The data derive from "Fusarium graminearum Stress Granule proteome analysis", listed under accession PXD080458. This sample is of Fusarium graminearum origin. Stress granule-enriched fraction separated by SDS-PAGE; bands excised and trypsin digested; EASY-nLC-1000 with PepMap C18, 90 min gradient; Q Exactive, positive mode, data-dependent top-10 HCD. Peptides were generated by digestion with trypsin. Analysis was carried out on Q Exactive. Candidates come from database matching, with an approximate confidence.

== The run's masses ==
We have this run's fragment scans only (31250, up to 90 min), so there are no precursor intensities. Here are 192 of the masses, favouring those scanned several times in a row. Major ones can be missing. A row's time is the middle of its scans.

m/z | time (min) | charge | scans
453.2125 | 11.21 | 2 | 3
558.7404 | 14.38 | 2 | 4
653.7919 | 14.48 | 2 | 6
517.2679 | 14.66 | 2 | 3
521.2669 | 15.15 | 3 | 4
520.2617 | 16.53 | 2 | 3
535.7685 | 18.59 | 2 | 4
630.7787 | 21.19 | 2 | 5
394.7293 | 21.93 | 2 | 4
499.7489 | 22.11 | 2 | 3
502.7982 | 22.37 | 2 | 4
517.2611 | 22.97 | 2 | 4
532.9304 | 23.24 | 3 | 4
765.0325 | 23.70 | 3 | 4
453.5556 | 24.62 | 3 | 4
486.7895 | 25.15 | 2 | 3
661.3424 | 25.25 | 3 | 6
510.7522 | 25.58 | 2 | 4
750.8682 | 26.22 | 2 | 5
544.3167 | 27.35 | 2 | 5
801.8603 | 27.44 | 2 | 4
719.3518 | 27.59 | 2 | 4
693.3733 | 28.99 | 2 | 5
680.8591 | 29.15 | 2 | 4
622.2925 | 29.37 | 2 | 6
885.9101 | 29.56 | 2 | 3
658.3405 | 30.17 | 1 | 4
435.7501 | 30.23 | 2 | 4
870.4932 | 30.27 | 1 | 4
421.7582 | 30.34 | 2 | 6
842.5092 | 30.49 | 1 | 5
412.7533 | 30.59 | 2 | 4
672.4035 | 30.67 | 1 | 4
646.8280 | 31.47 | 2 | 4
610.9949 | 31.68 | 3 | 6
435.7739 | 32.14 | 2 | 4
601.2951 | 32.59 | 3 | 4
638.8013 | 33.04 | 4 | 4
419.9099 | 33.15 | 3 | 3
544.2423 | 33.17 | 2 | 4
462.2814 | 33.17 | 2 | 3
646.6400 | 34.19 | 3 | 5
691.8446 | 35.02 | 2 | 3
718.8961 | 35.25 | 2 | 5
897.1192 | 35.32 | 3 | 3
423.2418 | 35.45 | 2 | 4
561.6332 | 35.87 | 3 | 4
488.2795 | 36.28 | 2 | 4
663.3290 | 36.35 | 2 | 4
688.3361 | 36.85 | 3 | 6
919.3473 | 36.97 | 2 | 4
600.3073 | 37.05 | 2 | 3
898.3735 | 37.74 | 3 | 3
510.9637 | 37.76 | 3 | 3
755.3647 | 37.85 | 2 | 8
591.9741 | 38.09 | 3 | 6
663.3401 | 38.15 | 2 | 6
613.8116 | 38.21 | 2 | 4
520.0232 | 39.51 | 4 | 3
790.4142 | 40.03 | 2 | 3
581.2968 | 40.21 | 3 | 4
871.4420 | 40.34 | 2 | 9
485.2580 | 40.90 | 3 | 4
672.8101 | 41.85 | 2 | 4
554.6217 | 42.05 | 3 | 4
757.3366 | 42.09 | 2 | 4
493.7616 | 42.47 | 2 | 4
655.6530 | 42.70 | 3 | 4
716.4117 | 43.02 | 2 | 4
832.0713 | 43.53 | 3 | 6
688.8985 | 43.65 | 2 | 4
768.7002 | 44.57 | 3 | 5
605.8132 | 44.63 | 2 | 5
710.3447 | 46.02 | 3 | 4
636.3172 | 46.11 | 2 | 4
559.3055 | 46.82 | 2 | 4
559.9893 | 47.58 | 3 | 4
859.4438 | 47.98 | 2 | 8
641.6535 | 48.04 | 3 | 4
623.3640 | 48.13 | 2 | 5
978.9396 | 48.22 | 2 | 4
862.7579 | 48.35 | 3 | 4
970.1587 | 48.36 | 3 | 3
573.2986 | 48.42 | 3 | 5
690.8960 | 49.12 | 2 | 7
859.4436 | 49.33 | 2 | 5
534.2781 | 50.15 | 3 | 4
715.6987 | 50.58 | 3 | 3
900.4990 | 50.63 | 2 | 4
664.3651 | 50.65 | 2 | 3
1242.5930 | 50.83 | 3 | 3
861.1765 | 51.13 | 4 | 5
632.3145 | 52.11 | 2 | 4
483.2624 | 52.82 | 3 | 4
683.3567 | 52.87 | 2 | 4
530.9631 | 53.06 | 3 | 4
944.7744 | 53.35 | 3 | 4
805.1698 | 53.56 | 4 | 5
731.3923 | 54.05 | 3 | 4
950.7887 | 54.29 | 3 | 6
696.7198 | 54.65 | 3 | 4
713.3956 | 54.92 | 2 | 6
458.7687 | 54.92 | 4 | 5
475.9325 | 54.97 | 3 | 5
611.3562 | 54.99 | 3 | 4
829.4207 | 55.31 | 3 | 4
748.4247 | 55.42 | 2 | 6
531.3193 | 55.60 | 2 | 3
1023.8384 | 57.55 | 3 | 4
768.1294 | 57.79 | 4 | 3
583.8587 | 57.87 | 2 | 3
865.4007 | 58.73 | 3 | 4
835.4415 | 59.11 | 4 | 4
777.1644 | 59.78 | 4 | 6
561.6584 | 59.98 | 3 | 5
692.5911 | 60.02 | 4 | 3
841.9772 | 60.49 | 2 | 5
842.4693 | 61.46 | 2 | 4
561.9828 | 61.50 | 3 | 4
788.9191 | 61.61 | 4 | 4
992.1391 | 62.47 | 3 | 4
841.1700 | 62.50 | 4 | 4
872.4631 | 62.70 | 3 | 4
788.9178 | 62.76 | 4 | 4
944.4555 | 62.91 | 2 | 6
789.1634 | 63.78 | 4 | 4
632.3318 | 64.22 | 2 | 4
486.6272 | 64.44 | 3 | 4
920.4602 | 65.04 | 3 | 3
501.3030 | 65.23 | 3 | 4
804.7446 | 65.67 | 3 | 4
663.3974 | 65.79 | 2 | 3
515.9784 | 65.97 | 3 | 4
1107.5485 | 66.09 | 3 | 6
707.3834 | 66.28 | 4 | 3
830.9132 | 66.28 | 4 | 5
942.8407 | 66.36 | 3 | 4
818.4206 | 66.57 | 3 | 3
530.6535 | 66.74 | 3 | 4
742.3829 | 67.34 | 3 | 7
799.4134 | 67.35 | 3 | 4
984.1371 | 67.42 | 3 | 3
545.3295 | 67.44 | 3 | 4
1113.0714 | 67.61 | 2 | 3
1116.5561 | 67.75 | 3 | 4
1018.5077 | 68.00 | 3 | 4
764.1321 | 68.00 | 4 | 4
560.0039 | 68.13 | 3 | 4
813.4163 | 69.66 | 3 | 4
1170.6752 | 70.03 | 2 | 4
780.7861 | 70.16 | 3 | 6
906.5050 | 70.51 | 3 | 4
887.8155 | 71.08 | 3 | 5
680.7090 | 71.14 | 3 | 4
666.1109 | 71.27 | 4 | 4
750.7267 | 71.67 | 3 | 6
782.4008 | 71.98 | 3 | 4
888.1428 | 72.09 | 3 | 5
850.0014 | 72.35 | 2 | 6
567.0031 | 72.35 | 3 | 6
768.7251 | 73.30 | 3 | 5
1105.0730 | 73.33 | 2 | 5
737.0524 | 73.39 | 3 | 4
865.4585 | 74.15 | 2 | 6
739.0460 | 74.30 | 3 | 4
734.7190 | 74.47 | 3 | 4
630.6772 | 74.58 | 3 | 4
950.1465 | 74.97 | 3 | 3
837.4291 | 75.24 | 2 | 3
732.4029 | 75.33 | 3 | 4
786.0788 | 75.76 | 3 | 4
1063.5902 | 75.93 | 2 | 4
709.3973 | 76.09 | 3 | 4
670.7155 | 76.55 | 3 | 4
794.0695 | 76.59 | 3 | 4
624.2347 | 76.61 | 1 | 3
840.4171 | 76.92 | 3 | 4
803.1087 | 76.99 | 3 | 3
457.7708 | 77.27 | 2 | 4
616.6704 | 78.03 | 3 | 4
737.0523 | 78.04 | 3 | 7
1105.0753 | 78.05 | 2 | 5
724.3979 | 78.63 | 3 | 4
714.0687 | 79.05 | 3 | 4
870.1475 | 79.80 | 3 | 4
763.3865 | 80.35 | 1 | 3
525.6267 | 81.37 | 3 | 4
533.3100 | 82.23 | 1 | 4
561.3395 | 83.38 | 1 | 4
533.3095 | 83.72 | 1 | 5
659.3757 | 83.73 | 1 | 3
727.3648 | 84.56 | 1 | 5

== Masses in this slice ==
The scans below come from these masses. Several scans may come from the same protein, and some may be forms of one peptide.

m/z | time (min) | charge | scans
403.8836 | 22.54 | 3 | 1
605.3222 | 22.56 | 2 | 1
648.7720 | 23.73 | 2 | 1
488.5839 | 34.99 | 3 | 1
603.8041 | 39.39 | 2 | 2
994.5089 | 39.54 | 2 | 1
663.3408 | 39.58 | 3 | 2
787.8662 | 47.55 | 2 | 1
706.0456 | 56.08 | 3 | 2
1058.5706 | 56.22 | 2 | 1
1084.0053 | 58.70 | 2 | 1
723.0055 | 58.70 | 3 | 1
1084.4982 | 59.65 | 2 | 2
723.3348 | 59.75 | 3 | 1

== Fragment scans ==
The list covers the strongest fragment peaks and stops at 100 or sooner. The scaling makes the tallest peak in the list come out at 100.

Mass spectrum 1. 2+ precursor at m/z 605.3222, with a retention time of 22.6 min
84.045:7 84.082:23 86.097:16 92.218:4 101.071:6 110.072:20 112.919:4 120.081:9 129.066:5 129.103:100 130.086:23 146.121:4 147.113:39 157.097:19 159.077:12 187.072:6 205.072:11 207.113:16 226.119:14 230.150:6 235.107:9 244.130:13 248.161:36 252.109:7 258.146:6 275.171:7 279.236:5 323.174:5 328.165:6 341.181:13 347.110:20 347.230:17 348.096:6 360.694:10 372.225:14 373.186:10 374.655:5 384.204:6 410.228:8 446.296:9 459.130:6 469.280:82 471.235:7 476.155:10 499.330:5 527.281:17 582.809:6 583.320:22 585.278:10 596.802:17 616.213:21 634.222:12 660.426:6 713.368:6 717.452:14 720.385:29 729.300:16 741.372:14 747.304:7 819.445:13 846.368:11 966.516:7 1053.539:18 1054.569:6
First choice: GVSFVHNPPQK
Estimated confidence: 99%
Other candidates: nothing close
Protein: Malate dehydrogenase (FUG_LOCUS477641, A0A2H3HF96, Gibberella zeae)
Assigned peaks: 84.045 -> imm. Q-NH3 | 84.082 -> imm. K-NH3 | 101.071 -> imm. Q | 110.072 -> imm. H | 120.081 -> imm. F | 129.103 -> a2 | 130.086 -> y1-NH3 | 147.113 -> y1 | 157.097 -> b2 | 207.113 -> internal-SF-CO | 226.119 -> b3-H2O | 235.107 -> internal-SF | 244.130 -> b3 | 252.109 -> internal-HN | 258.146 -> y2-NH3 | 275.171 -> y2 | 323.174 -> internal-PPQ | 360.694 -> y6++ | 372.225 -> y3 | 373.186 -> b4-H2O | 384.204 -> internal-FVH | 410.228 -> y7++ | 469.280 -> y4 | 471.235 -> internal-SFVH | 527.281 -> y9++ | 583.320 -> y5 | 720.385 -> y6 | 741.372 -> b7 | 819.445 -> y7 | 966.516 -> y8

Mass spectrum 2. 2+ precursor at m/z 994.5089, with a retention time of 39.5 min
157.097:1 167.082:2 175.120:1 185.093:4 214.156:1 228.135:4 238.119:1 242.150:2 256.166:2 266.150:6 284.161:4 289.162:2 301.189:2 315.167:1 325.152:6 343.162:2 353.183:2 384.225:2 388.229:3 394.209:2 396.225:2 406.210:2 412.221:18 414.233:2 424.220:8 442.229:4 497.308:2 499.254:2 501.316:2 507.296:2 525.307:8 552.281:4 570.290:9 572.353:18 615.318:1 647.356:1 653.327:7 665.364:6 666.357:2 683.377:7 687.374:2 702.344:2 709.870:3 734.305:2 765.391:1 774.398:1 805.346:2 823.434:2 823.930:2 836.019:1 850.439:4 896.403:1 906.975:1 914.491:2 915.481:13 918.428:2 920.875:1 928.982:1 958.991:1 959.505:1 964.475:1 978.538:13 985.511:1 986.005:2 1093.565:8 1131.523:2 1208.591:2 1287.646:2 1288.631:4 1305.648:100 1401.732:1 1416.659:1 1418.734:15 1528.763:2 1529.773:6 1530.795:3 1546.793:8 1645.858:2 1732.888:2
First choice: ASPSVQIPDDKYDALVNR
Estimated confidence: 99%
Other candidates: nothing close
Protein: Malate dehydrogenase (FUG_LOCUS477641, A0A2H3HF96, Gibberella zeae)
Assigned peaks: 157.097 -> internal-SP-CO | 167.082 -> internal-SP-H2O | 175.120 -> y1 | 185.093 -> internal-SP | 214.156 -> internal-QI-CO | 228.135 -> a3 | 238.119 -> b3-H2O | 242.150 -> internal-QI | 266.150 -> internal-PSV-H2O | 284.161 -> internal-PSV | 289.162 -> y2 | 315.167 -> a4 | 325.152 -> b4-H2O | 343.162 -> b4 | 388.229 -> y3 | 412.221 -> internal-PSVQ | 414.233 -> a5 | 424.220 -> b5-H2O | 442.229 -> b5 | 501.316 -> y4 | 525.307 -> internal-PSVQI | 552.281 -> b6-H2O | 570.290 -> b6 | 572.353 -> y5 | 653.327 -> y11++ | 665.364 -> b7-H2O | 683.377 -> b7 | 687.374 -> y6 | 709.870 -> y12++ | 734.305 -> internal-PDDKYD | 765.391 -> y13-NH3++ | 823.434 -> y14++ | 823.930 -> y14++ 13C | 850.439 -> y7 | 915.481 -> y16++ | 958.991 -> y17++ | 978.538 -> y8 | 985.511 -> p-H2O++ | 986.005 -> p-NH3++ | 1093.565 -> y9 | 1208.591 -> y10 | 1287.646 -> y11-H2O | 1288.631 -> y11-NH3 | 1305.648 -> y11 | 1416.659 -> b13 | 1418.734 -> y12 | 1528.763 -> y13-H2O | 1529.773 -> y13-NH3 | 1546.793 -> y13 | 1645.858 -> y14 | 1732.888 -> y15

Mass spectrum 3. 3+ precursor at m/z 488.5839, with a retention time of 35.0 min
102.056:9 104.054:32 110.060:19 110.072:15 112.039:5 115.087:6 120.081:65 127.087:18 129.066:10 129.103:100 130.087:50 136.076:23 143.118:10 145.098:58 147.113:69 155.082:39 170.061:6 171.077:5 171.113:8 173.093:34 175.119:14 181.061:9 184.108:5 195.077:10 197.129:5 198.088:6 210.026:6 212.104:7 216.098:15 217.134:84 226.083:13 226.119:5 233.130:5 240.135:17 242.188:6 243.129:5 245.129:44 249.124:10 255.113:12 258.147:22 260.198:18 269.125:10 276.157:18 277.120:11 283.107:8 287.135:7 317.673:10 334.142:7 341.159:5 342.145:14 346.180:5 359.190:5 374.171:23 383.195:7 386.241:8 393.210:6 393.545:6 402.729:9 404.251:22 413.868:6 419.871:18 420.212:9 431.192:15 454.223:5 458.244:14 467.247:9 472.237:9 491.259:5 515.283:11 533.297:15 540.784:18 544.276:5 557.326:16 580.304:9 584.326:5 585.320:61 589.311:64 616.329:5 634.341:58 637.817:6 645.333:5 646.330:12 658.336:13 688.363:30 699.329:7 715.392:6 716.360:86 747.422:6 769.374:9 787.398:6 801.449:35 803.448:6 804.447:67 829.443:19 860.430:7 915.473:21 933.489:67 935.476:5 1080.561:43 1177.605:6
First choice: ATNPFEGITEKEK
Estimated confidence: 99%
Other candidates: nothing close
Protein: Malate dehydrogenase (FUG_LOCUS477641, A0A2H3HF96, Gibberella zeae)
Assigned peaks: 102.056 -> imm. E | 120.081 -> imm. F | 129.103 -> y1-H2O | 130.087 -> y1-NH3 | 143.118 -> internal-GI-CO | 145.098 -> a2 | 147.113 -> y1 | 155.082 -> b2-H2O | 171.113 -> internal-GI | 173.093 -> b2 | 184.108 -> internal-NP-CO | 198.088 -> internal-TN-H2O | 212.104 -> internal-NP | 216.098 -> internal-TN | 217.134 -> internal-PF-CO | 245.129 -> internal-PF | 249.124 -> internal-FE-CO | 258.147 -> y2-H2O | 269.125 -> b3-H2O | 276.157 -> y2 | 277.120 -> internal-FE | 287.135 -> b3 | 317.673 -> y5++ | 334.142 -> internal-FEG | 374.171 -> internal-PFE | 386.241 -> y3-H2O | 393.210 -> y10+++ | 393.545 -> y10+++ 13C | 402.729 -> y7++ | 404.251 -> y3 | 431.192 -> internal-PFEG | 458.244 -> y8-H2O++ | 467.247 -> y8++ | 515.283 -> y4-H2O | 533.297 -> y4 | 540.784 -> y9++ | 544.276 -> internal-PFEGI | 580.304 -> y10-H2O++ | 589.311 -> y10++ | 616.329 -> y5-H2O | 634.341 -> y5 | 637.817 -> y11-NH3++ | 646.330 -> y11++ | 747.422 -> y6 | 804.447 -> y7 | 915.473 -> y8-H2O | 933.489 -> y8 | 1080.561 -> y9 | 1177.605 -> y10

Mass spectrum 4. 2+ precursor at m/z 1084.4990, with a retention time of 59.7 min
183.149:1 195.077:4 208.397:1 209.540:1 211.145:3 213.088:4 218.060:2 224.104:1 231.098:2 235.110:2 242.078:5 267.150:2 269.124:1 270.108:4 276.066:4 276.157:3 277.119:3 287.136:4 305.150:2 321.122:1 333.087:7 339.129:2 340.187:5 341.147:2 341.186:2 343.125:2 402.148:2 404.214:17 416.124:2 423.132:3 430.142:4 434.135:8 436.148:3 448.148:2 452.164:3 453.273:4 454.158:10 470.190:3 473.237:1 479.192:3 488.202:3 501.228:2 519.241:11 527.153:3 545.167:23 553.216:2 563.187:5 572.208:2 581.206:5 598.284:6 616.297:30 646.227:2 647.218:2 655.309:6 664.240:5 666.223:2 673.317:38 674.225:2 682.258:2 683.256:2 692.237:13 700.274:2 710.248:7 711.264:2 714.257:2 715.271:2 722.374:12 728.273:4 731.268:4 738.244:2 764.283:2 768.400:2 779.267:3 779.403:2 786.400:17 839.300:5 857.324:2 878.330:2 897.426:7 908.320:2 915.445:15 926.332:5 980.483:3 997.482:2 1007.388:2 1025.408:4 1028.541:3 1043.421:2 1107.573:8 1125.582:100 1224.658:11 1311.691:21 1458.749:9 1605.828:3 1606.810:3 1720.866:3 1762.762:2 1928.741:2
First choice: ETGC(+57.02)DFFSVPIELGPN(+0.98)GAEK
Estimated confidence: 99%
Other candidates: nothing close
Protein: Malate dehydrogenase (FUG_LOCUS477641, A0A2H3HF96, Gibberella zeae)
Assigned peaks: 183.149 -> internal-PI-CO | 211.145 -> internal-PI | 213.088 -> b2-H2O | 218.060 -> internal-GC(+57.02) | 231.098 -> b2 | 235.110 -> internal-FS | 270.108 -> b3-H2O | 276.066 -> internal-C(+57.02)D | 276.157 -> y2 | 333.087 -> internal-GC(+57.02)D | 340.187 -> internal-PIE | 341.147 -> internal-PN(+0.98)GA | 404.214 -> y4 | 423.132 -> internal-C(+57.02)DF | 430.142 -> b4-H2O | 434.135 -> internal-TGC(+57.02)D | 448.148 -> b4 | 453.273 -> internal-PIEL | 470.190 -> internal-PN(+0.98)GAE | 501.228 -> y5-H2O | 519.241 -> y5 | 545.167 -> b5-H2O | 563.187 -> b5 | 598.284 -> y6-H2O | 616.297 -> y6 | 655.309 -> y7-H2O | 673.317 -> y7 | 692.237 -> b6-H2O | 710.248 -> b6 | 768.400 -> y8-H2O | 786.400 -> y8 | 839.300 -> b7-H2O | 857.324 -> b7 | 897.426 -> y9-H2O | 915.445 -> y9 | 926.332 -> b8-H2O | 1025.408 -> b9-H2O | 1028.541 -> y10 | 1043.421 -> b9 | 1107.573 -> y11-H2O | 1125.582 -> y11 | 1224.658 -> y12 | 1311.691 -> y13 | 1458.749 -> y14 | 1605.828 -> y15 | 1720.866 -> y16

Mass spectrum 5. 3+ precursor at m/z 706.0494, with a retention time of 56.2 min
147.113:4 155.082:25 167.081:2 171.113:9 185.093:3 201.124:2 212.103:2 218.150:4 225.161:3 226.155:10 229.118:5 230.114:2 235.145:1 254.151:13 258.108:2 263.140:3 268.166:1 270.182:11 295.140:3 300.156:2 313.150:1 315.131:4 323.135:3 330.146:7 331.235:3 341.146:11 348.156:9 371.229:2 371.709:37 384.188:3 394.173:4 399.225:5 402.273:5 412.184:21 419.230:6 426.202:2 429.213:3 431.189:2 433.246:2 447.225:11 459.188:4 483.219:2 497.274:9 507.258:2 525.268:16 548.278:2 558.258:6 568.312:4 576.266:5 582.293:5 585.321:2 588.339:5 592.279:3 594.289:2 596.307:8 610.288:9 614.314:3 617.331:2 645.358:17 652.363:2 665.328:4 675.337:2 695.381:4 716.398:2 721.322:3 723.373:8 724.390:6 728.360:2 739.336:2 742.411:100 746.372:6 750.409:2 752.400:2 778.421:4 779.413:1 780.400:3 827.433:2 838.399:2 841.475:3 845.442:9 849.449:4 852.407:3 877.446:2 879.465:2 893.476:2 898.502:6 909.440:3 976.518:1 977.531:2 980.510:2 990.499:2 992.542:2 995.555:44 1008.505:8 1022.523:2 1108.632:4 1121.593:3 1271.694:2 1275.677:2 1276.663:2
First choice: GLVEPSYVYLPGVPGGEAIAK
Estimated confidence: 99%
Other candidates: nothing close
Protein: Malate dehydrogenase (FUG_LOCUS477641, A0A2H3HF96, Gibberella zeae)
Assigned peaks: 147.113 -> y1 | 155.082 -> internal-PG | 167.081 -> internal-PS-H2O | 171.113 -> b2 | 185.093 -> internal-PS | 201.124 -> y2-NH3 | 212.103 -> internal-PGG | 218.150 -> y2 | 229.118 -> internal-VE | 235.145 -> internal-YV-CO | 254.151 -> internal-PGV | 258.108 -> internal-GEA | 263.140 -> internal-YV | 268.166 -> internal-LPG | 270.182 -> b3 | 315.131 -> internal-GGEA | 330.146 -> internal-PSY-H2O | 331.235 -> y3 | 341.146 -> internal-PGGE | 348.156 -> internal-PSY | 371.229 -> a4 | 371.709 -> y8++ | 399.225 -> b4 | 402.273 -> y4 | 412.184 -> internal-PGGEA | 426.202 -> internal-YVY | 447.225 -> internal-PSYV | 525.268 -> internal-PGGEAI | 588.339 -> y6 | 610.288 -> internal-PSYVY | 645.358 -> y7 | 723.373 -> internal-PSYVYL | 728.360 -> b7-H2O | 742.411 -> y8 | 746.372 -> b7 | 827.433 -> b8-H2O | 841.475 -> y9 | 845.442 -> b8 | 898.502 -> y10 | 980.510 -> a9 | 990.499 -> b9-H2O | 995.555 -> y11 | 1008.505 -> b9 | 1108.632 -> y12 | 1121.593 -> b10 | 1271.694 -> y13

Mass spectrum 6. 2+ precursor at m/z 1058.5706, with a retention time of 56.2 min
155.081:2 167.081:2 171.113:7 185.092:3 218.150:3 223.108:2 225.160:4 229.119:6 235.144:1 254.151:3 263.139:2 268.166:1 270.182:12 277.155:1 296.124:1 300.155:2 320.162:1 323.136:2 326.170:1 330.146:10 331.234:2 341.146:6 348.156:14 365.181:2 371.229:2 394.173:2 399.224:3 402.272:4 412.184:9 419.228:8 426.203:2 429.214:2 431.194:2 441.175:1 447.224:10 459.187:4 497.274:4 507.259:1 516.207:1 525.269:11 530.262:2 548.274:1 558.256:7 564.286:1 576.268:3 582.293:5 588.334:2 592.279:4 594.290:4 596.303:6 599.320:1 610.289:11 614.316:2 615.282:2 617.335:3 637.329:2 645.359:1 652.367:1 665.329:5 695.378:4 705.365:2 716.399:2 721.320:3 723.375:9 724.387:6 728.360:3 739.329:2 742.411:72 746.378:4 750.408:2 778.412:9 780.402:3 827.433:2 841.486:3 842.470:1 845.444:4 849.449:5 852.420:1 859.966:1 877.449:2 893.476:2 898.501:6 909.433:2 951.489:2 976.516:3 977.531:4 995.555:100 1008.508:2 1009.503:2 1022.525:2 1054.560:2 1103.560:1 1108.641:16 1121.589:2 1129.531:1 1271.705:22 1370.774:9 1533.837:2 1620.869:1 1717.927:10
The same neutral mass as scan 5, at another charge and at about the same time. Shared peaks include that scan's y6, y7, y8, y9, y10, y11, y12 and y13.
First choice: GLVEPSYVYLPGVPGGEAIAK
Estimated confidence: 99%
Other candidates: nothing close
Protein: Malate dehydrogenase (FUG_LOCUS477641, A0A2H3HF96, Gibberella zeae)
Assigned peaks: 155.081 -> internal-PG | 167.081 -> internal-PS-H2O | 171.113 -> b2 | 185.092 -> internal-PS | 218.150 -> y2 | 229.119 -> internal-VE | 235.144 -> internal-YV-CO | 254.151 -> internal-PGV | 263.139 -> internal-YV | 268.166 -> internal-LPG | 270.182 -> b3 | 277.155 -> internal-YL | 326.170 -> internal-VEP | 330.146 -> internal-PSY-H2O | 331.234 -> y3 | 341.146 -> internal-PGGE | 348.156 -> internal-PSY | 371.229 -> a4 | 399.224 -> b4 | 402.272 -> y4 | 412.184 -> internal-PGGEA | 426.203 -> internal-YVY | 447.224 -> internal-PSYV | 525.269 -> internal-PGGEAI | 588.334 -> y6 | 610.289 -> internal-PSYVY | 645.359 -> y7 | 723.375 -> internal-PSYVYL | 728.360 -> b7-H2O | 742.411 -> y8 | 746.378 -> b7 | 827.433 -> b8-H2O | 841.486 -> y9 | 845.444 -> b8 | 898.501 -> y10 | 995.555 -> y11 | 1008.508 -> b9 | 1009.503 -> b9 13C | 1108.641 -> y12 | 1121.589 -> b10 | 1271.705 -> y13 | 1370.774 -> y14 | 1533.837 -> y15 | 1620.869 -> y16 | 1717.927 -> y17

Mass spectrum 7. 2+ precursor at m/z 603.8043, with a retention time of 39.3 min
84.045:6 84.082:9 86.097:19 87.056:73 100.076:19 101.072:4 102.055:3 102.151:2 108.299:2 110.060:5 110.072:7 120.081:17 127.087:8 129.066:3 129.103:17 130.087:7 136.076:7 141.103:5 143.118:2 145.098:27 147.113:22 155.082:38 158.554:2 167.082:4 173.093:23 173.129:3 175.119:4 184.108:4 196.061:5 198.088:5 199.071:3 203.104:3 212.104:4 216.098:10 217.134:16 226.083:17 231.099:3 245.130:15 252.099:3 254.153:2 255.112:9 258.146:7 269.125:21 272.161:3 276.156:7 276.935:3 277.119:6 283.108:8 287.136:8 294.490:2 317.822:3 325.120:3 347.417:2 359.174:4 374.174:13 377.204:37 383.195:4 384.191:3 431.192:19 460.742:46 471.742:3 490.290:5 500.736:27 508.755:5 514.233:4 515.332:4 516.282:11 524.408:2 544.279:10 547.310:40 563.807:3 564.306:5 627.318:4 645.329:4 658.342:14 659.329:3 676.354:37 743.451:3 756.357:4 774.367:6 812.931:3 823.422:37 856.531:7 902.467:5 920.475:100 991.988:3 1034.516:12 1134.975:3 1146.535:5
Compared with scan 3, the neutral mass is about 257.14 Da lighter. The peaks in common include scan 3's b2, b3, y1 and y2. Shifted by that mass: scan 3's y5 to 377.204 (y3 here), y6 to 490.290 (y4 here), y7 to 547.310 (y5 here), y8 to 676.354 (y6 here), y9 to 823.422 (y7 here).
First choice: ATNPFEGITEK
Estimated confidence: 99%
Other candidates: nothing close
Protein: Malate dehydrogenase (FUG_LOCUS477641, A0A2H3HF96, Gibberella zeae)
Assigned peaks: 84.045 -> imm. E-H2O | 84.082 -> imm. K-NH3 | 86.097 -> imm. L/I | 87.056 -> imm. N | 102.055 -> imm. E | 120.081 -> imm. F | 129.103 -> y1-H2O | 130.087 -> y1-NH3 | 145.098 -> a2 | 147.113 -> y1 | 155.082 -> b2-H2O | 173.093 -> b2 | 184.108 -> internal-NP-CO | 198.088 -> internal-TN-H2O | 203.104 -> internal-TE-CO | 212.104 -> internal-NP | 216.098 -> internal-TN | 217.134 -> internal-PF-CO | 231.099 -> internal-TE | 245.130 -> internal-PF | 254.153 -> internal-GIT-H2O | 258.146 -> y2-H2O | 269.125 -> b3-H2O | 272.161 -> internal-GIT | 276.156 -> y2 | 277.119 -> internal-FE | 287.136 -> b3 | 359.174 -> internal-NPF | 374.174 -> internal-PFE | 377.204 -> y3 | 384.191 -> b4 | 431.192 -> internal-PFEG | 460.742 -> y8++ | 490.290 -> y4 | 508.755 -> y9-H2O++ | 514.233 -> b5-NH3 | 544.279 -> internal-PFEGI | 547.310 -> y5 | 645.329 -> internal-PFEGIT | 658.342 -> y6-H2O | 659.329 -> y6-NH3 | 676.354 -> y6 | 823.422 -> y7 | 902.467 -> y8-H2O | 920.475 -> y8 | 1034.516 -> y9

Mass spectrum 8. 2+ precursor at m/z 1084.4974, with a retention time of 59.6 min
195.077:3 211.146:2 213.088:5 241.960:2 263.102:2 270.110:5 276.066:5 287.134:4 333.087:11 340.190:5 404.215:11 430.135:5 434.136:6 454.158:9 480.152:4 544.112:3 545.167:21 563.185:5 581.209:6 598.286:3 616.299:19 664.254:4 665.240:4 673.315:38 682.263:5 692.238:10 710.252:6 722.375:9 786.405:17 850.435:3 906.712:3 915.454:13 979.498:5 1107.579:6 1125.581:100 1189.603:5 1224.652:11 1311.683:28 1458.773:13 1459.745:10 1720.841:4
The same precursor as scan 4 and at about the same time. Shared peaks include that scan's y7, y8, y9, y11, y12, y13, y14 and y16.
First choice: ETGC(+57.02)DFFSVPIELGPN(+0.98)GAEK
Estimated confidence: 98%
Other candidates: nothing close
Protein: Malate dehydrogenase (FUG_LOCUS477641, A0A2H3HF96, Gibberella zeae)
Assigned peaks: 211.146 -> internal-PI | 213.088 -> b2-H2O | 263.102 -> internal-DF | 270.110 -> b3-H2O | 276.066 -> internal-C(+57.02)D | 333.087 -> internal-GC(+57.02)D | 340.190 -> internal-PIE | 404.215 -> y4 | 430.135 -> b4-H2O | 434.136 -> internal-TGC(+57.02)D | 545.167 -> b5-H2O | 563.185 -> b5 | 598.286 -> y6-H2O | 616.299 -> y6 | 673.315 -> y7 | 692.238 -> b6-H2O | 710.252 -> b6 | 786.405 -> y8 | 915.454 -> y9 | 1107.579 -> y11-H2O | 1125.581 -> y11 | 1224.652 -> y12 | 1311.683 -> y13 | 1458.773 -> y14 | 1720.841 -> y16

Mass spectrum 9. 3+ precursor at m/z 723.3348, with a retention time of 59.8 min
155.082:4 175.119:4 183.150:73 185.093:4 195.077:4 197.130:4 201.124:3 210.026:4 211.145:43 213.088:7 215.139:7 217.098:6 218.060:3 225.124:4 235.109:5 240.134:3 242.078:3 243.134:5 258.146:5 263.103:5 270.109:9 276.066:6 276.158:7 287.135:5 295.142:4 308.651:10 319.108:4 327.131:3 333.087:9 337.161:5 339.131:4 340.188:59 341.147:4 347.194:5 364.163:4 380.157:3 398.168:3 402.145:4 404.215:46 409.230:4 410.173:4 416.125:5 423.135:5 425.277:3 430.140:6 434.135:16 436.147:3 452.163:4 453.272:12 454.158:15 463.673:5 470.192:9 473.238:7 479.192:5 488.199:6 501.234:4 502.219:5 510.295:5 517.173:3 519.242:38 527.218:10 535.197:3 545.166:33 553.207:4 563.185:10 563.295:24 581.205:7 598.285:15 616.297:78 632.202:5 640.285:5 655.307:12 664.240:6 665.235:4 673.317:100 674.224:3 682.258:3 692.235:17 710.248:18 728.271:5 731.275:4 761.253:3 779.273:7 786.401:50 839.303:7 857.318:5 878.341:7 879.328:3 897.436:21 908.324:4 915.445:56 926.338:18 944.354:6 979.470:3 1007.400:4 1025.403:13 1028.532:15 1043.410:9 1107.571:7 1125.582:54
Same neutral mass as scan 4, at another charge and at about the same time. The peaks in common include scan 4's y4, y5, y6, y7, y8, y9, y10 and y11.
First choice: ETGC(+57.02)DFFSVPIELGPN(+0.98)GAEK
Estimated confidence: 99%
Other candidates: nothing close
Protein: Malate dehydrogenase (FUG_LOCUS477641, A0A2H3HF96, Gibberella zeae)
Assigned peaks: 155.082 -> internal-GP | 183.150 -> internal-PI-CO | 197.130 -> internal-VP | 211.145 -> internal-PI | 213.088 -> b2-H2O | 215.139 -> internal-IE-CO | 217.098 -> internal-FS-H2O | 218.060 -> internal-GC(+57.02) | 225.124 -> internal-IE-H2O | 235.109 -> internal-FS | 243.134 -> internal-IE | 258.146 -> y2-H2O | 263.103 -> internal-DF | 270.109 -> b3-H2O | 276.066 -> internal-C(+57.02)D | 276.158 -> y2 | 308.651 -> y6++ | 319.108 -> internal-TGC(+57.02) | 327.131 -> internal-GPN(+0.98)G | 333.087 -> internal-GC(+57.02)D | 337.161 -> y7++ | 340.188 -> internal-PIE | 341.147 -> internal-PN(+0.98)GA | 347.194 -> y3 | 404.215 -> y4 | 410.173 -> internal-DFF | 423.135 -> internal-C(+57.02)DF | 430.140 -> b4-H2O | 434.135 -> internal-TGC(+57.02)D | 453.272 -> internal-PIEL | 470.192 -> internal-PN(+0.98)GAE | 501.234 -> y5-H2O | 502.219 -> y5-NH3 | 510.295 -> internal-PIELG | 519.242 -> y5 | 545.166 -> b5-H2O | 563.295 -> y11++ | 598.285 -> y6-H2O | 616.297 -> y6 | 655.307 -> y7-H2O | 673.317 -> y7 | 692.235 -> b6-H2O | 710.248 -> b6 | 786.401 -> y8 | 839.303 -> b7-H2O | 857.318 -> b7 | 897.436 -> y9-H2O | 915.445 -> y9 | 926.338 -> b8-H2O | 944.354 -> b8 | 1025.403 -> b9-H2O | 1028.532 -> y10 | 1043.410 -> b9 | 1107.571 -> y11-H2O | 1125.582 -> y11

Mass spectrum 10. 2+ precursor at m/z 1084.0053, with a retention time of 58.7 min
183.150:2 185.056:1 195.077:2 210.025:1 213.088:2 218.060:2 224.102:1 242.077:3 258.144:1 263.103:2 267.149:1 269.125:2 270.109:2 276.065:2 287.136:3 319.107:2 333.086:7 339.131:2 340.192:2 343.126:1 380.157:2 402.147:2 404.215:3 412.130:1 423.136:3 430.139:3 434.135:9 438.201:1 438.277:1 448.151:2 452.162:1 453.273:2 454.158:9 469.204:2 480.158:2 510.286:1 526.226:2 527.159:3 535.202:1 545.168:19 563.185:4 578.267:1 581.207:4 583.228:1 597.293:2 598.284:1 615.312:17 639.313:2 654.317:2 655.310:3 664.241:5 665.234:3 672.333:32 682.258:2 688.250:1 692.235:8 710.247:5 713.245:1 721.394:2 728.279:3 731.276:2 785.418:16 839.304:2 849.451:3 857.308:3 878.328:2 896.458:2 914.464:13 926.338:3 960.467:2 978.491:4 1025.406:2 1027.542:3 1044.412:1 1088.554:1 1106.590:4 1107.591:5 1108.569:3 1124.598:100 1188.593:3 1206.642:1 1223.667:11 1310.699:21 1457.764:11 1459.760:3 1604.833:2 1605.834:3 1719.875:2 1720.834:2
Relative to scan 8, this peptide measures about 0.98 Da lighter. Shared peaks include that scan's b5, b6 and y4. Shifted by that mass: that scan's y6 to 615.312, y7 to 672.333, y8 to 785.418, y9 to 914.464, y11 to 1124.598.
First choice: ETGC(+57.02)DFFSVPIELGPNGAEK
Estimated confidence: 99%
Other candidates: nothing close
Protein: Malate dehydrogenase (FUG_LOCUS477641, A0A2H3HF96, Gibberella zeae)
Assigned peaks: 213.088 -> b2-H2O | 218.060 -> internal-GC(+57.02) | 258.144 -> y2-H2O | 263.103 -> internal-DF | 269.125 -> internal-GPN | 270.109 -> b3-H2O | 276.065 -> internal-C(+57.02)D | 319.107 -> internal-TGC(+57.02) | 333.086 -> internal-GC(+57.02)D | 404.215 -> y4 | 423.136 -> internal-C(+57.02)DF | 430.139 -> b4-H2O | 434.135 -> internal-TGC(+57.02)D | 448.151 -> b4 | 453.273 -> internal-PIEL | 469.204 -> internal-PNGAE | 480.158 -> internal-GC(+57.02)DF | 545.168 -> b5-H2O | 563.185 -> b5 | 598.284 -> y6-NH3 | 615.312 -> y6 | 654.317 -> y7-H2O | 655.310 -> y7-NH3 | 672.333 -> y7 | 692.235 -> b6-H2O | 710.247 -> b6 | 785.418 -> y8 | 839.304 -> b7-H2O | 857.308 -> b7 | 896.458 -> y9-H2O | 914.464 -> y9 | 926.338 -> b8-H2O | 1025.406 -> b9-H2O | 1027.542 -> y10 | 1106.590 -> y11-H2O | 1107.591 -> y11-H2O 13C | 1124.598 -> y11 | 1206.642 -> y12-NH3 | 1223.667 -> y12 | 1310.699 -> y13 | 1457.764 -> y14 | 1604.833 -> y15 | 1605.834 -> y15 13C | 1719.875 -> y16

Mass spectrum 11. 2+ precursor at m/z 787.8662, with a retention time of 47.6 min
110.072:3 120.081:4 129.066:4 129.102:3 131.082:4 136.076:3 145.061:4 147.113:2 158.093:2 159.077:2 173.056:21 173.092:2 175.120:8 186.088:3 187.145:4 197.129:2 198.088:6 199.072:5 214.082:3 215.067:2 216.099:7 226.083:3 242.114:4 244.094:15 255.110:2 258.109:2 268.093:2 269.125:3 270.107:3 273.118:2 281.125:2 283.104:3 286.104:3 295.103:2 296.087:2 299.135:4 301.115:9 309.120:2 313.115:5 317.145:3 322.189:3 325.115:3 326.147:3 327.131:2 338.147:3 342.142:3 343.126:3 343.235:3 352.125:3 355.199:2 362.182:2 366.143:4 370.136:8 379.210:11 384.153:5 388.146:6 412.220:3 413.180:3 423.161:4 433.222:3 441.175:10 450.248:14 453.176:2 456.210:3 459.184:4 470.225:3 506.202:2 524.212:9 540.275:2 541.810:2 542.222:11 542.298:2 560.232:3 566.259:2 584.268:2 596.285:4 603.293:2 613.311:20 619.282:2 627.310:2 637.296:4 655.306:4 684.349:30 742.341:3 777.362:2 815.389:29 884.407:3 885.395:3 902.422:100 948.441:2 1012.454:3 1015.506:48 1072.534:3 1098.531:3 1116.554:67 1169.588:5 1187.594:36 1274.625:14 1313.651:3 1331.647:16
First choice: DGAGSATLSMAYAGFR
Estimated confidence: 99%
Other candidates: nothing close
Protein: Malate dehydrogenase (FUG_LOCUS477641, A0A2H3HF96, Gibberella zeae)
Assigned peaks: 120.081 -> imm. F | 129.066 -> internal-GA | 131.082 -> internal-SA-CO | 136.076 -> imm. Y | 145.061 -> a2 | 158.093 -> y1-NH3 | 159.077 -> internal-SA | 173.056 -> b2 | 173.092 -> internal-AT | 175.120 -> y1 | 186.088 -> internal-GAG | 216.099 -> a3 | 226.083 -> b3-H2O | 244.094 -> b3 | 273.118 -> a4 | 283.104 -> b4-H2O | 301.115 -> b4 | 317.145 -> internal-GSAT | 322.189 -> y2 | 362.182 -> y3-NH3 | 370.136 -> b5-H2O | 379.210 -> y3 | 388.146 -> b5 | 433.222 -> y4-NH3 | 441.175 -> b6-H2O | 450.248 -> y4 | 459.184 -> b6 | 542.222 -> b7-H2O | 560.232 -> b7 | 596.285 -> y5-NH3 | 613.311 -> y5 | 655.306 -> b8-H2O | 684.349 -> y6 | 742.341 -> b9-H2O | 815.389 -> y7 | 884.407 -> y8-H2O | 885.395 -> y8-NH3 | 902.422 -> y8 | 1015.506 -> y9 | 1116.554 -> y10 | 1169.588 -> y11-H2O | 1187.594 -> y11 | 1274.625 -> y12 | 1331.647 -> y13

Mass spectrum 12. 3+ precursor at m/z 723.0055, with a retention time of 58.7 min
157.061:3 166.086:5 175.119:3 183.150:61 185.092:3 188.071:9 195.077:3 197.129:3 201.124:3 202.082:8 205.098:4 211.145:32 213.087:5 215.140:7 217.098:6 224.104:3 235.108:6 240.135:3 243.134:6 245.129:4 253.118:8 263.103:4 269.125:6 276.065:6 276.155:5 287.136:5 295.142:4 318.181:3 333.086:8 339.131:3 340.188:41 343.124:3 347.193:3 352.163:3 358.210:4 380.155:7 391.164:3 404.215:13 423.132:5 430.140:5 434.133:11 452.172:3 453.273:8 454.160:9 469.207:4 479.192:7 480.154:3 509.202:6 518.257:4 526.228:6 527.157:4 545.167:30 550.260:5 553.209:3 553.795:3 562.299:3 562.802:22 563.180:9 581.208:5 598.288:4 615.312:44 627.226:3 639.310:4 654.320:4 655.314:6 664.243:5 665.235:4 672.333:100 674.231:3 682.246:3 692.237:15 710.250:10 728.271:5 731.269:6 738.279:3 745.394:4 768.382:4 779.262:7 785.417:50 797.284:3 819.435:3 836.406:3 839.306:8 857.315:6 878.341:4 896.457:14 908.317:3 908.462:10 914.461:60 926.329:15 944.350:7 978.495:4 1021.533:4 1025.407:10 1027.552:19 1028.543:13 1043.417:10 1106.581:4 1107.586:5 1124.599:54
Same neutral mass as scan 10, in a different charge state and at about the same time. The peaks in common include that scan's b7, y4, y6, y7, y8, y9, y10 and y11.
First choice: ETGC(+57.02)DFFSVPIELGPNGAEK
Estimated confidence: 99%
Other candidates: nothing close
Protein: Malate dehydrogenase (FUG_LOCUS477641, A0A2H3HF96, Gibberella zeae)
Assigned peaks: 183.150 -> internal-PI-CO | 197.129 -> internal-VP | 211.145 -> internal-PI | 213.087 -> b2-H2O | 215.140 -> internal-IE-CO | 217.098 -> internal-FS-H2O | 235.108 -> internal-FS | 243.134 -> internal-IE | 263.103 -> internal-DF | 269.125 -> internal-GPN | 276.065 -> internal-C(+57.02)D | 276.155 -> y2 | 295.142 -> internal-FF | 333.086 -> internal-GC(+57.02)D | 340.188 -> internal-PIE | 347.193 -> y3 | 404.215 -> y4 | 423.132 -> internal-C(+57.02)DF | 430.140 -> b4-H2O | 434.133 -> internal-TGC(+57.02)D | 453.273 -> internal-PIEL | 469.207 -> internal-PNGAE | 480.154 -> internal-GC(+57.02)DF | 518.257 -> y5 | 545.167 -> b5-H2O | 553.795 -> y11-H2O++ | 562.802 -> y11++ | 563.180 -> b5 | 598.288 -> y6-NH3 | 615.312 -> y6 | 654.320 -> y7-H2O | 672.333 -> y7 | 692.237 -> b6-H2O | 710.250 -> b6 | 785.417 -> y8 | 839.306 -> b7-H2O | 857.315 -> b7 | 896.457 -> y9-H2O | 914.461 -> y9 | 926.329 -> b8-H2O | 944.350 -> b8 | 1025.407 -> b9-H2O | 1027.552 -> y10 | 1043.417 -> b9 | 1106.581 -> y11-H2O | 1124.599 -> y11

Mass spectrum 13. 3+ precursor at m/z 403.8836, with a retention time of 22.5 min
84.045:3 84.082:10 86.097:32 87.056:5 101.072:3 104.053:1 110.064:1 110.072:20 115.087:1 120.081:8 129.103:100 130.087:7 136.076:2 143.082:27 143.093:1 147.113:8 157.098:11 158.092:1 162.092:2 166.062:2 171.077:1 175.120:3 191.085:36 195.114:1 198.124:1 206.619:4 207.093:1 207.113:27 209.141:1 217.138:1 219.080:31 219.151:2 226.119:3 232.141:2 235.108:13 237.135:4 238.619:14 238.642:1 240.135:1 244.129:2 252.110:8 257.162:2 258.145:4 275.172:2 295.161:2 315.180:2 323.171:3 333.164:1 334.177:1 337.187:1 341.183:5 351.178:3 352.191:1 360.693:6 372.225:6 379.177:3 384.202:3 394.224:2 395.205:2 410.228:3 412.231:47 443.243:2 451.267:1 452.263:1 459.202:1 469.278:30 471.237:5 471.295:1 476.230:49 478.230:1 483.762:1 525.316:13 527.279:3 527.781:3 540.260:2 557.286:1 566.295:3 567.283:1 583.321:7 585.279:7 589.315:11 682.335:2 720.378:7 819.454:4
Same neutral mass as scan 1, at another charge and at about the same time. Shared peaks include scan 1's y3, y4, y5, y6, y6++, y7, y7++ and y9++.
First choice: GVSFVHNPPQK
Estimated confidence: 99%
Other candidates: nothing close
Protein: Malate dehydrogenase (FUG_LOCUS477641, A0A2H3HF96, Gibberella zeae)
Assigned peaks: 84.045 -> imm. Q-NH3 | 84.082 -> imm. K-NH3 | 87.056 -> imm. N | 101.072 -> imm. Q | 110.072 -> imm. H | 120.081 -> imm. F | 129.103 -> a2 | 130.087 -> y1-NH3 | 147.113 -> y1 | 157.098 -> b2 | 226.119 -> b3-H2O | 244.129 -> b3 | 257.162 -> y2-H2O | 258.145 -> y2-NH3 | 275.172 -> y2 | 323.171 -> internal-PPQ | 334.177 -> internal-VSF | 351.178 -> internal-VHN | 360.693 -> y6++ | 372.225 -> y3 | 384.202 -> internal-FVH | 410.228 -> y7++ | 451.267 -> y4-H2O | 469.278 -> y4 | 471.237 -> internal-SFVH | 483.762 -> y8++ | 527.279 -> y9++ | 527.781 -> y9++ 13C | 566.295 -> y5-NH3 | 583.321 -> y5 | 720.378 -> y6 | 819.454 -> y7

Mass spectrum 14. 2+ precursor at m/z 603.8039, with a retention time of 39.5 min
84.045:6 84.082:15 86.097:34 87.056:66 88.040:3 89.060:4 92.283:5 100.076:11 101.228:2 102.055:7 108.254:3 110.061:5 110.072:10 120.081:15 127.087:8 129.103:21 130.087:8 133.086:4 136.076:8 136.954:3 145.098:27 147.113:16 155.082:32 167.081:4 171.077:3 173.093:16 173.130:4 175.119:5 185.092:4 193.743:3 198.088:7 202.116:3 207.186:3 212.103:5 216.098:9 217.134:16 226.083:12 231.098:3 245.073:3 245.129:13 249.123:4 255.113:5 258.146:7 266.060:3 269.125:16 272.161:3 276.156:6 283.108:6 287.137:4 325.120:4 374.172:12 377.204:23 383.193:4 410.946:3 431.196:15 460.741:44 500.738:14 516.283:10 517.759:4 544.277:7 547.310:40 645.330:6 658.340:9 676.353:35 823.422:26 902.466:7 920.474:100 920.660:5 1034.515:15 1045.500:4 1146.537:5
The same precursor as scan 7 and at about the same time. The peaks in common include scan 7's y2, y3, y5, y6, y7, y8, y8++ and y9.
First choice: ATNPFEGITEK
Estimated confidence: 99%
Other candidates: nothing close
Protein: Malate dehydrogenase (FUG_LOCUS477641, A0A2H3HF96, Gibberella zeae)
Assigned peaks: 84.045 -> imm. E-H2O | 84.082 -> imm. K-NH3 | 86.097 -> imm. L/I | 87.056 -> imm. N | 102.055 -> imm. E | 120.081 -> imm. F | 129.103 -> y1-H2O | 130.087 -> y1-NH3 | 145.098 -> a2 | 147.113 -> y1 | 155.082 -> b2-H2O | 173.093 -> b2 | 198.088 -> internal-TN-H2O | 212.103 -> internal-NP | 216.098 -> internal-TN | 217.134 -> internal-PF-CO | 231.098 -> internal-TE | 245.129 -> internal-PF | 258.146 -> y2-H2O | 269.125 -> b3-H2O | 272.161 -> internal-GIT | 276.156 -> y2 | 287.137 -> b3 | 374.172 -> internal-PFE | 377.204 -> y3 | 431.196 -> internal-PFEG | 460.741 -> y8++ | 517.759 -> y9++ | 544.277 -> internal-PFEGI | 547.310 -> y5 | 645.330 -> internal-PFEGIT | 658.340 -> y6-H2O | 676.353 -> y6 | 823.422 -> y7 | 902.466 -> y8-H2O | 920.474 -> y8 | 1034.515 -> y9

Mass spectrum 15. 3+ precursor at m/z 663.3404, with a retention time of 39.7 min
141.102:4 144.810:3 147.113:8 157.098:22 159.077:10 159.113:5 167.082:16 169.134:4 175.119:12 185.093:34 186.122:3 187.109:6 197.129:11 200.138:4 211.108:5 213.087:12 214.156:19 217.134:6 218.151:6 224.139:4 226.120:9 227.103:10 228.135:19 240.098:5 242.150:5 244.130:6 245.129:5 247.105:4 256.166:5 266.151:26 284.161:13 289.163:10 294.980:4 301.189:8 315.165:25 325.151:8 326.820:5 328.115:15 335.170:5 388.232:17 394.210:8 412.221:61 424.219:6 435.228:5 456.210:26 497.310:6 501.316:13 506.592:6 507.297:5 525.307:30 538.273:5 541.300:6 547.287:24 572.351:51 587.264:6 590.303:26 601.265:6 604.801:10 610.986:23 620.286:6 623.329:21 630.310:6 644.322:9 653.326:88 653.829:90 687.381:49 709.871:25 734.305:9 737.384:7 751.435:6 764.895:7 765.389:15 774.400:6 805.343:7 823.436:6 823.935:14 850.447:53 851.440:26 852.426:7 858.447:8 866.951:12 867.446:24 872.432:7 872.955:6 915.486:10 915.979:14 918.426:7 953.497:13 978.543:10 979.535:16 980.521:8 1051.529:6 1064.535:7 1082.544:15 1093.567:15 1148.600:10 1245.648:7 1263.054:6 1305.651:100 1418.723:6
The same neutral mass as scan 2, in a different charge state and at about the same time. The peaks in common include that scan's y8, y9, y11, y11++, y12, y12++, y14++ and y16++.
First choice: ASPSVQIPDDKYDALVNR
Estimated confidence: 99%
Other candidates: nothing close
Protein: Malate dehydrogenase (FUG_LOCUS477641, A0A2H3HF96, Gibberella zeae)
Assigned peaks: 157.098 -> internal-SP-CO | 159.077 -> b2 | 159.113 -> internal-SV-CO | 167.082 -> internal-SP-H2O | 175.119 -> y1 | 185.093 -> internal-SP | 187.109 -> internal-SV | 213.087 -> internal-PD | 214.156 -> internal-QI-CO | 228.135 -> a3 | 242.150 -> internal-QI | 244.130 -> internal-DK | 266.151 -> internal-PSV-H2O | 284.161 -> internal-PSV | 289.163 -> y2 | 315.165 -> internal-SVQ | 325.151 -> b4-H2O | 328.115 -> internal-PDD | 388.232 -> y3 | 412.221 -> internal-PSVQ | 424.219 -> b5-H2O | 456.210 -> internal-PDDK | 501.316 -> y4 | 525.307 -> internal-PSVQI | 547.287 -> y9++ | 572.351 -> y5 | 604.801 -> y10++ | 644.322 -> y11-H2O++ | 653.326 -> y11++ | 653.829 -> y11++ 13C | 687.381 -> y6 | 709.871 -> y12++ | 734.305 -> internal-PDDKYD | 764.895 -> y13-H2O++ | 765.389 -> y13-NH3++ | 823.436 -> y14++ | 850.447 -> y7 | 866.951 -> y15++ | 867.446 -> y15++ 13C | 915.486 -> y16++ | 915.979 -> y16++ 13C | 978.543 -> y8 | 1093.567 -> y9 | 1305.651 -> y11 | 1418.723 -> y12

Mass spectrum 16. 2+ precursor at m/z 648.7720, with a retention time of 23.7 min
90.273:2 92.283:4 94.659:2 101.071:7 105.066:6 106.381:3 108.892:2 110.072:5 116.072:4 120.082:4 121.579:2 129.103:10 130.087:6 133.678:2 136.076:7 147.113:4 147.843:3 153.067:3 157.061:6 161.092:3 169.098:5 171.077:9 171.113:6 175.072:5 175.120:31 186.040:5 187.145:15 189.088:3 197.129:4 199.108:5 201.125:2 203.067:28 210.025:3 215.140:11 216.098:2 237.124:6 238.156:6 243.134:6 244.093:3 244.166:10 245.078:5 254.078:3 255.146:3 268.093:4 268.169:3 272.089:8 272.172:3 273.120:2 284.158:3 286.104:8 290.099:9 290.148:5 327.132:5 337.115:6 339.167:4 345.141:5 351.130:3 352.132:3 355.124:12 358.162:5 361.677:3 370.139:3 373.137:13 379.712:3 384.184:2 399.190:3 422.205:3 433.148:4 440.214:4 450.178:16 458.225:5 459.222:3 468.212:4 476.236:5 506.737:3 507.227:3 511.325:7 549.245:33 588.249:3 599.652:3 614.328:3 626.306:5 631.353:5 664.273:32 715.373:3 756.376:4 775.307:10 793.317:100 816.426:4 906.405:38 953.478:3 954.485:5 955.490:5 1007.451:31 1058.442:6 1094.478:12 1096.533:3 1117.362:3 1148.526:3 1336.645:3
First choice: none found

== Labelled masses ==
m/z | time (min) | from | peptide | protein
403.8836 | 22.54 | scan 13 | GVSFVHNPPQK | Malate dehydrogenase (A0A2H3HF96)
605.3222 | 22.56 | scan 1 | GVSFVHNPPQK | Malate dehydrogenase (A0A2H3HF96)
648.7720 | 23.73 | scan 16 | unknown | -
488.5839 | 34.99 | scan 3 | ATNPFEGITEKEK | Malate dehydrogenase (A0A2H3HF96)
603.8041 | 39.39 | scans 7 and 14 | ATNPFEGITEK | Malate dehydrogenase (A0A2H3HF96)
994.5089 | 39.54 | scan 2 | ASPSVQIPDDKYDALVNR | Malate dehydrogenase (A0A2H3HF96)
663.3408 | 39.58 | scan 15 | ASPSVQIPDDKYDALVNR | Malate dehydrogenase (A0A2H3HF96)
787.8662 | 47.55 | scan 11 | DGAGSATLSMAYAGFR | Malate dehydrogenase (A0A2H3HF96)
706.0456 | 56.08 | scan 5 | GLVEPSYVYLPGVPGGEAIAK | Malate dehydrogenase (A0A2H3HF96)
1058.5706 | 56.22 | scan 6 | GLVEPSYVYLPGVPGGEAIAK | Malate dehydrogenase (A0A2H3HF96)
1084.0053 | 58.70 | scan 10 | ETGC(+57.02)DFFSVPIELGPNGAEK | Malate dehydrogenase (A0A2H3HF96)
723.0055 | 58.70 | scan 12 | ETGC(+57.02)DFFSVPIELGPNGAEK | Malate dehydrogenase (A0A2H3HF96)
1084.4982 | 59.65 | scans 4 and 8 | ETGC(+57.02)DFFSVPIELGPN(+0.98)GAEK | Malate dehydrogenase (A0A2H3HF96)
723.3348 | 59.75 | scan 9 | ETGC(+57.02)DFFSVPIELGPN(+0.98)GAEK | Malate dehydrogenase (A0A2H3HF96)

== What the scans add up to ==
- Scans 1, 2, 3, 4, 5, 6, 7, 8, 9, 10, 11, 12, 13, 14 and 15: 7 peptides of Malate dehydrogenase (FUG_LOCUS477641, A0A2H3HF96, Gibberella zeae). These scans cover residues 191-208, 221-236, 250-303 and 320-330 of its 330 residues.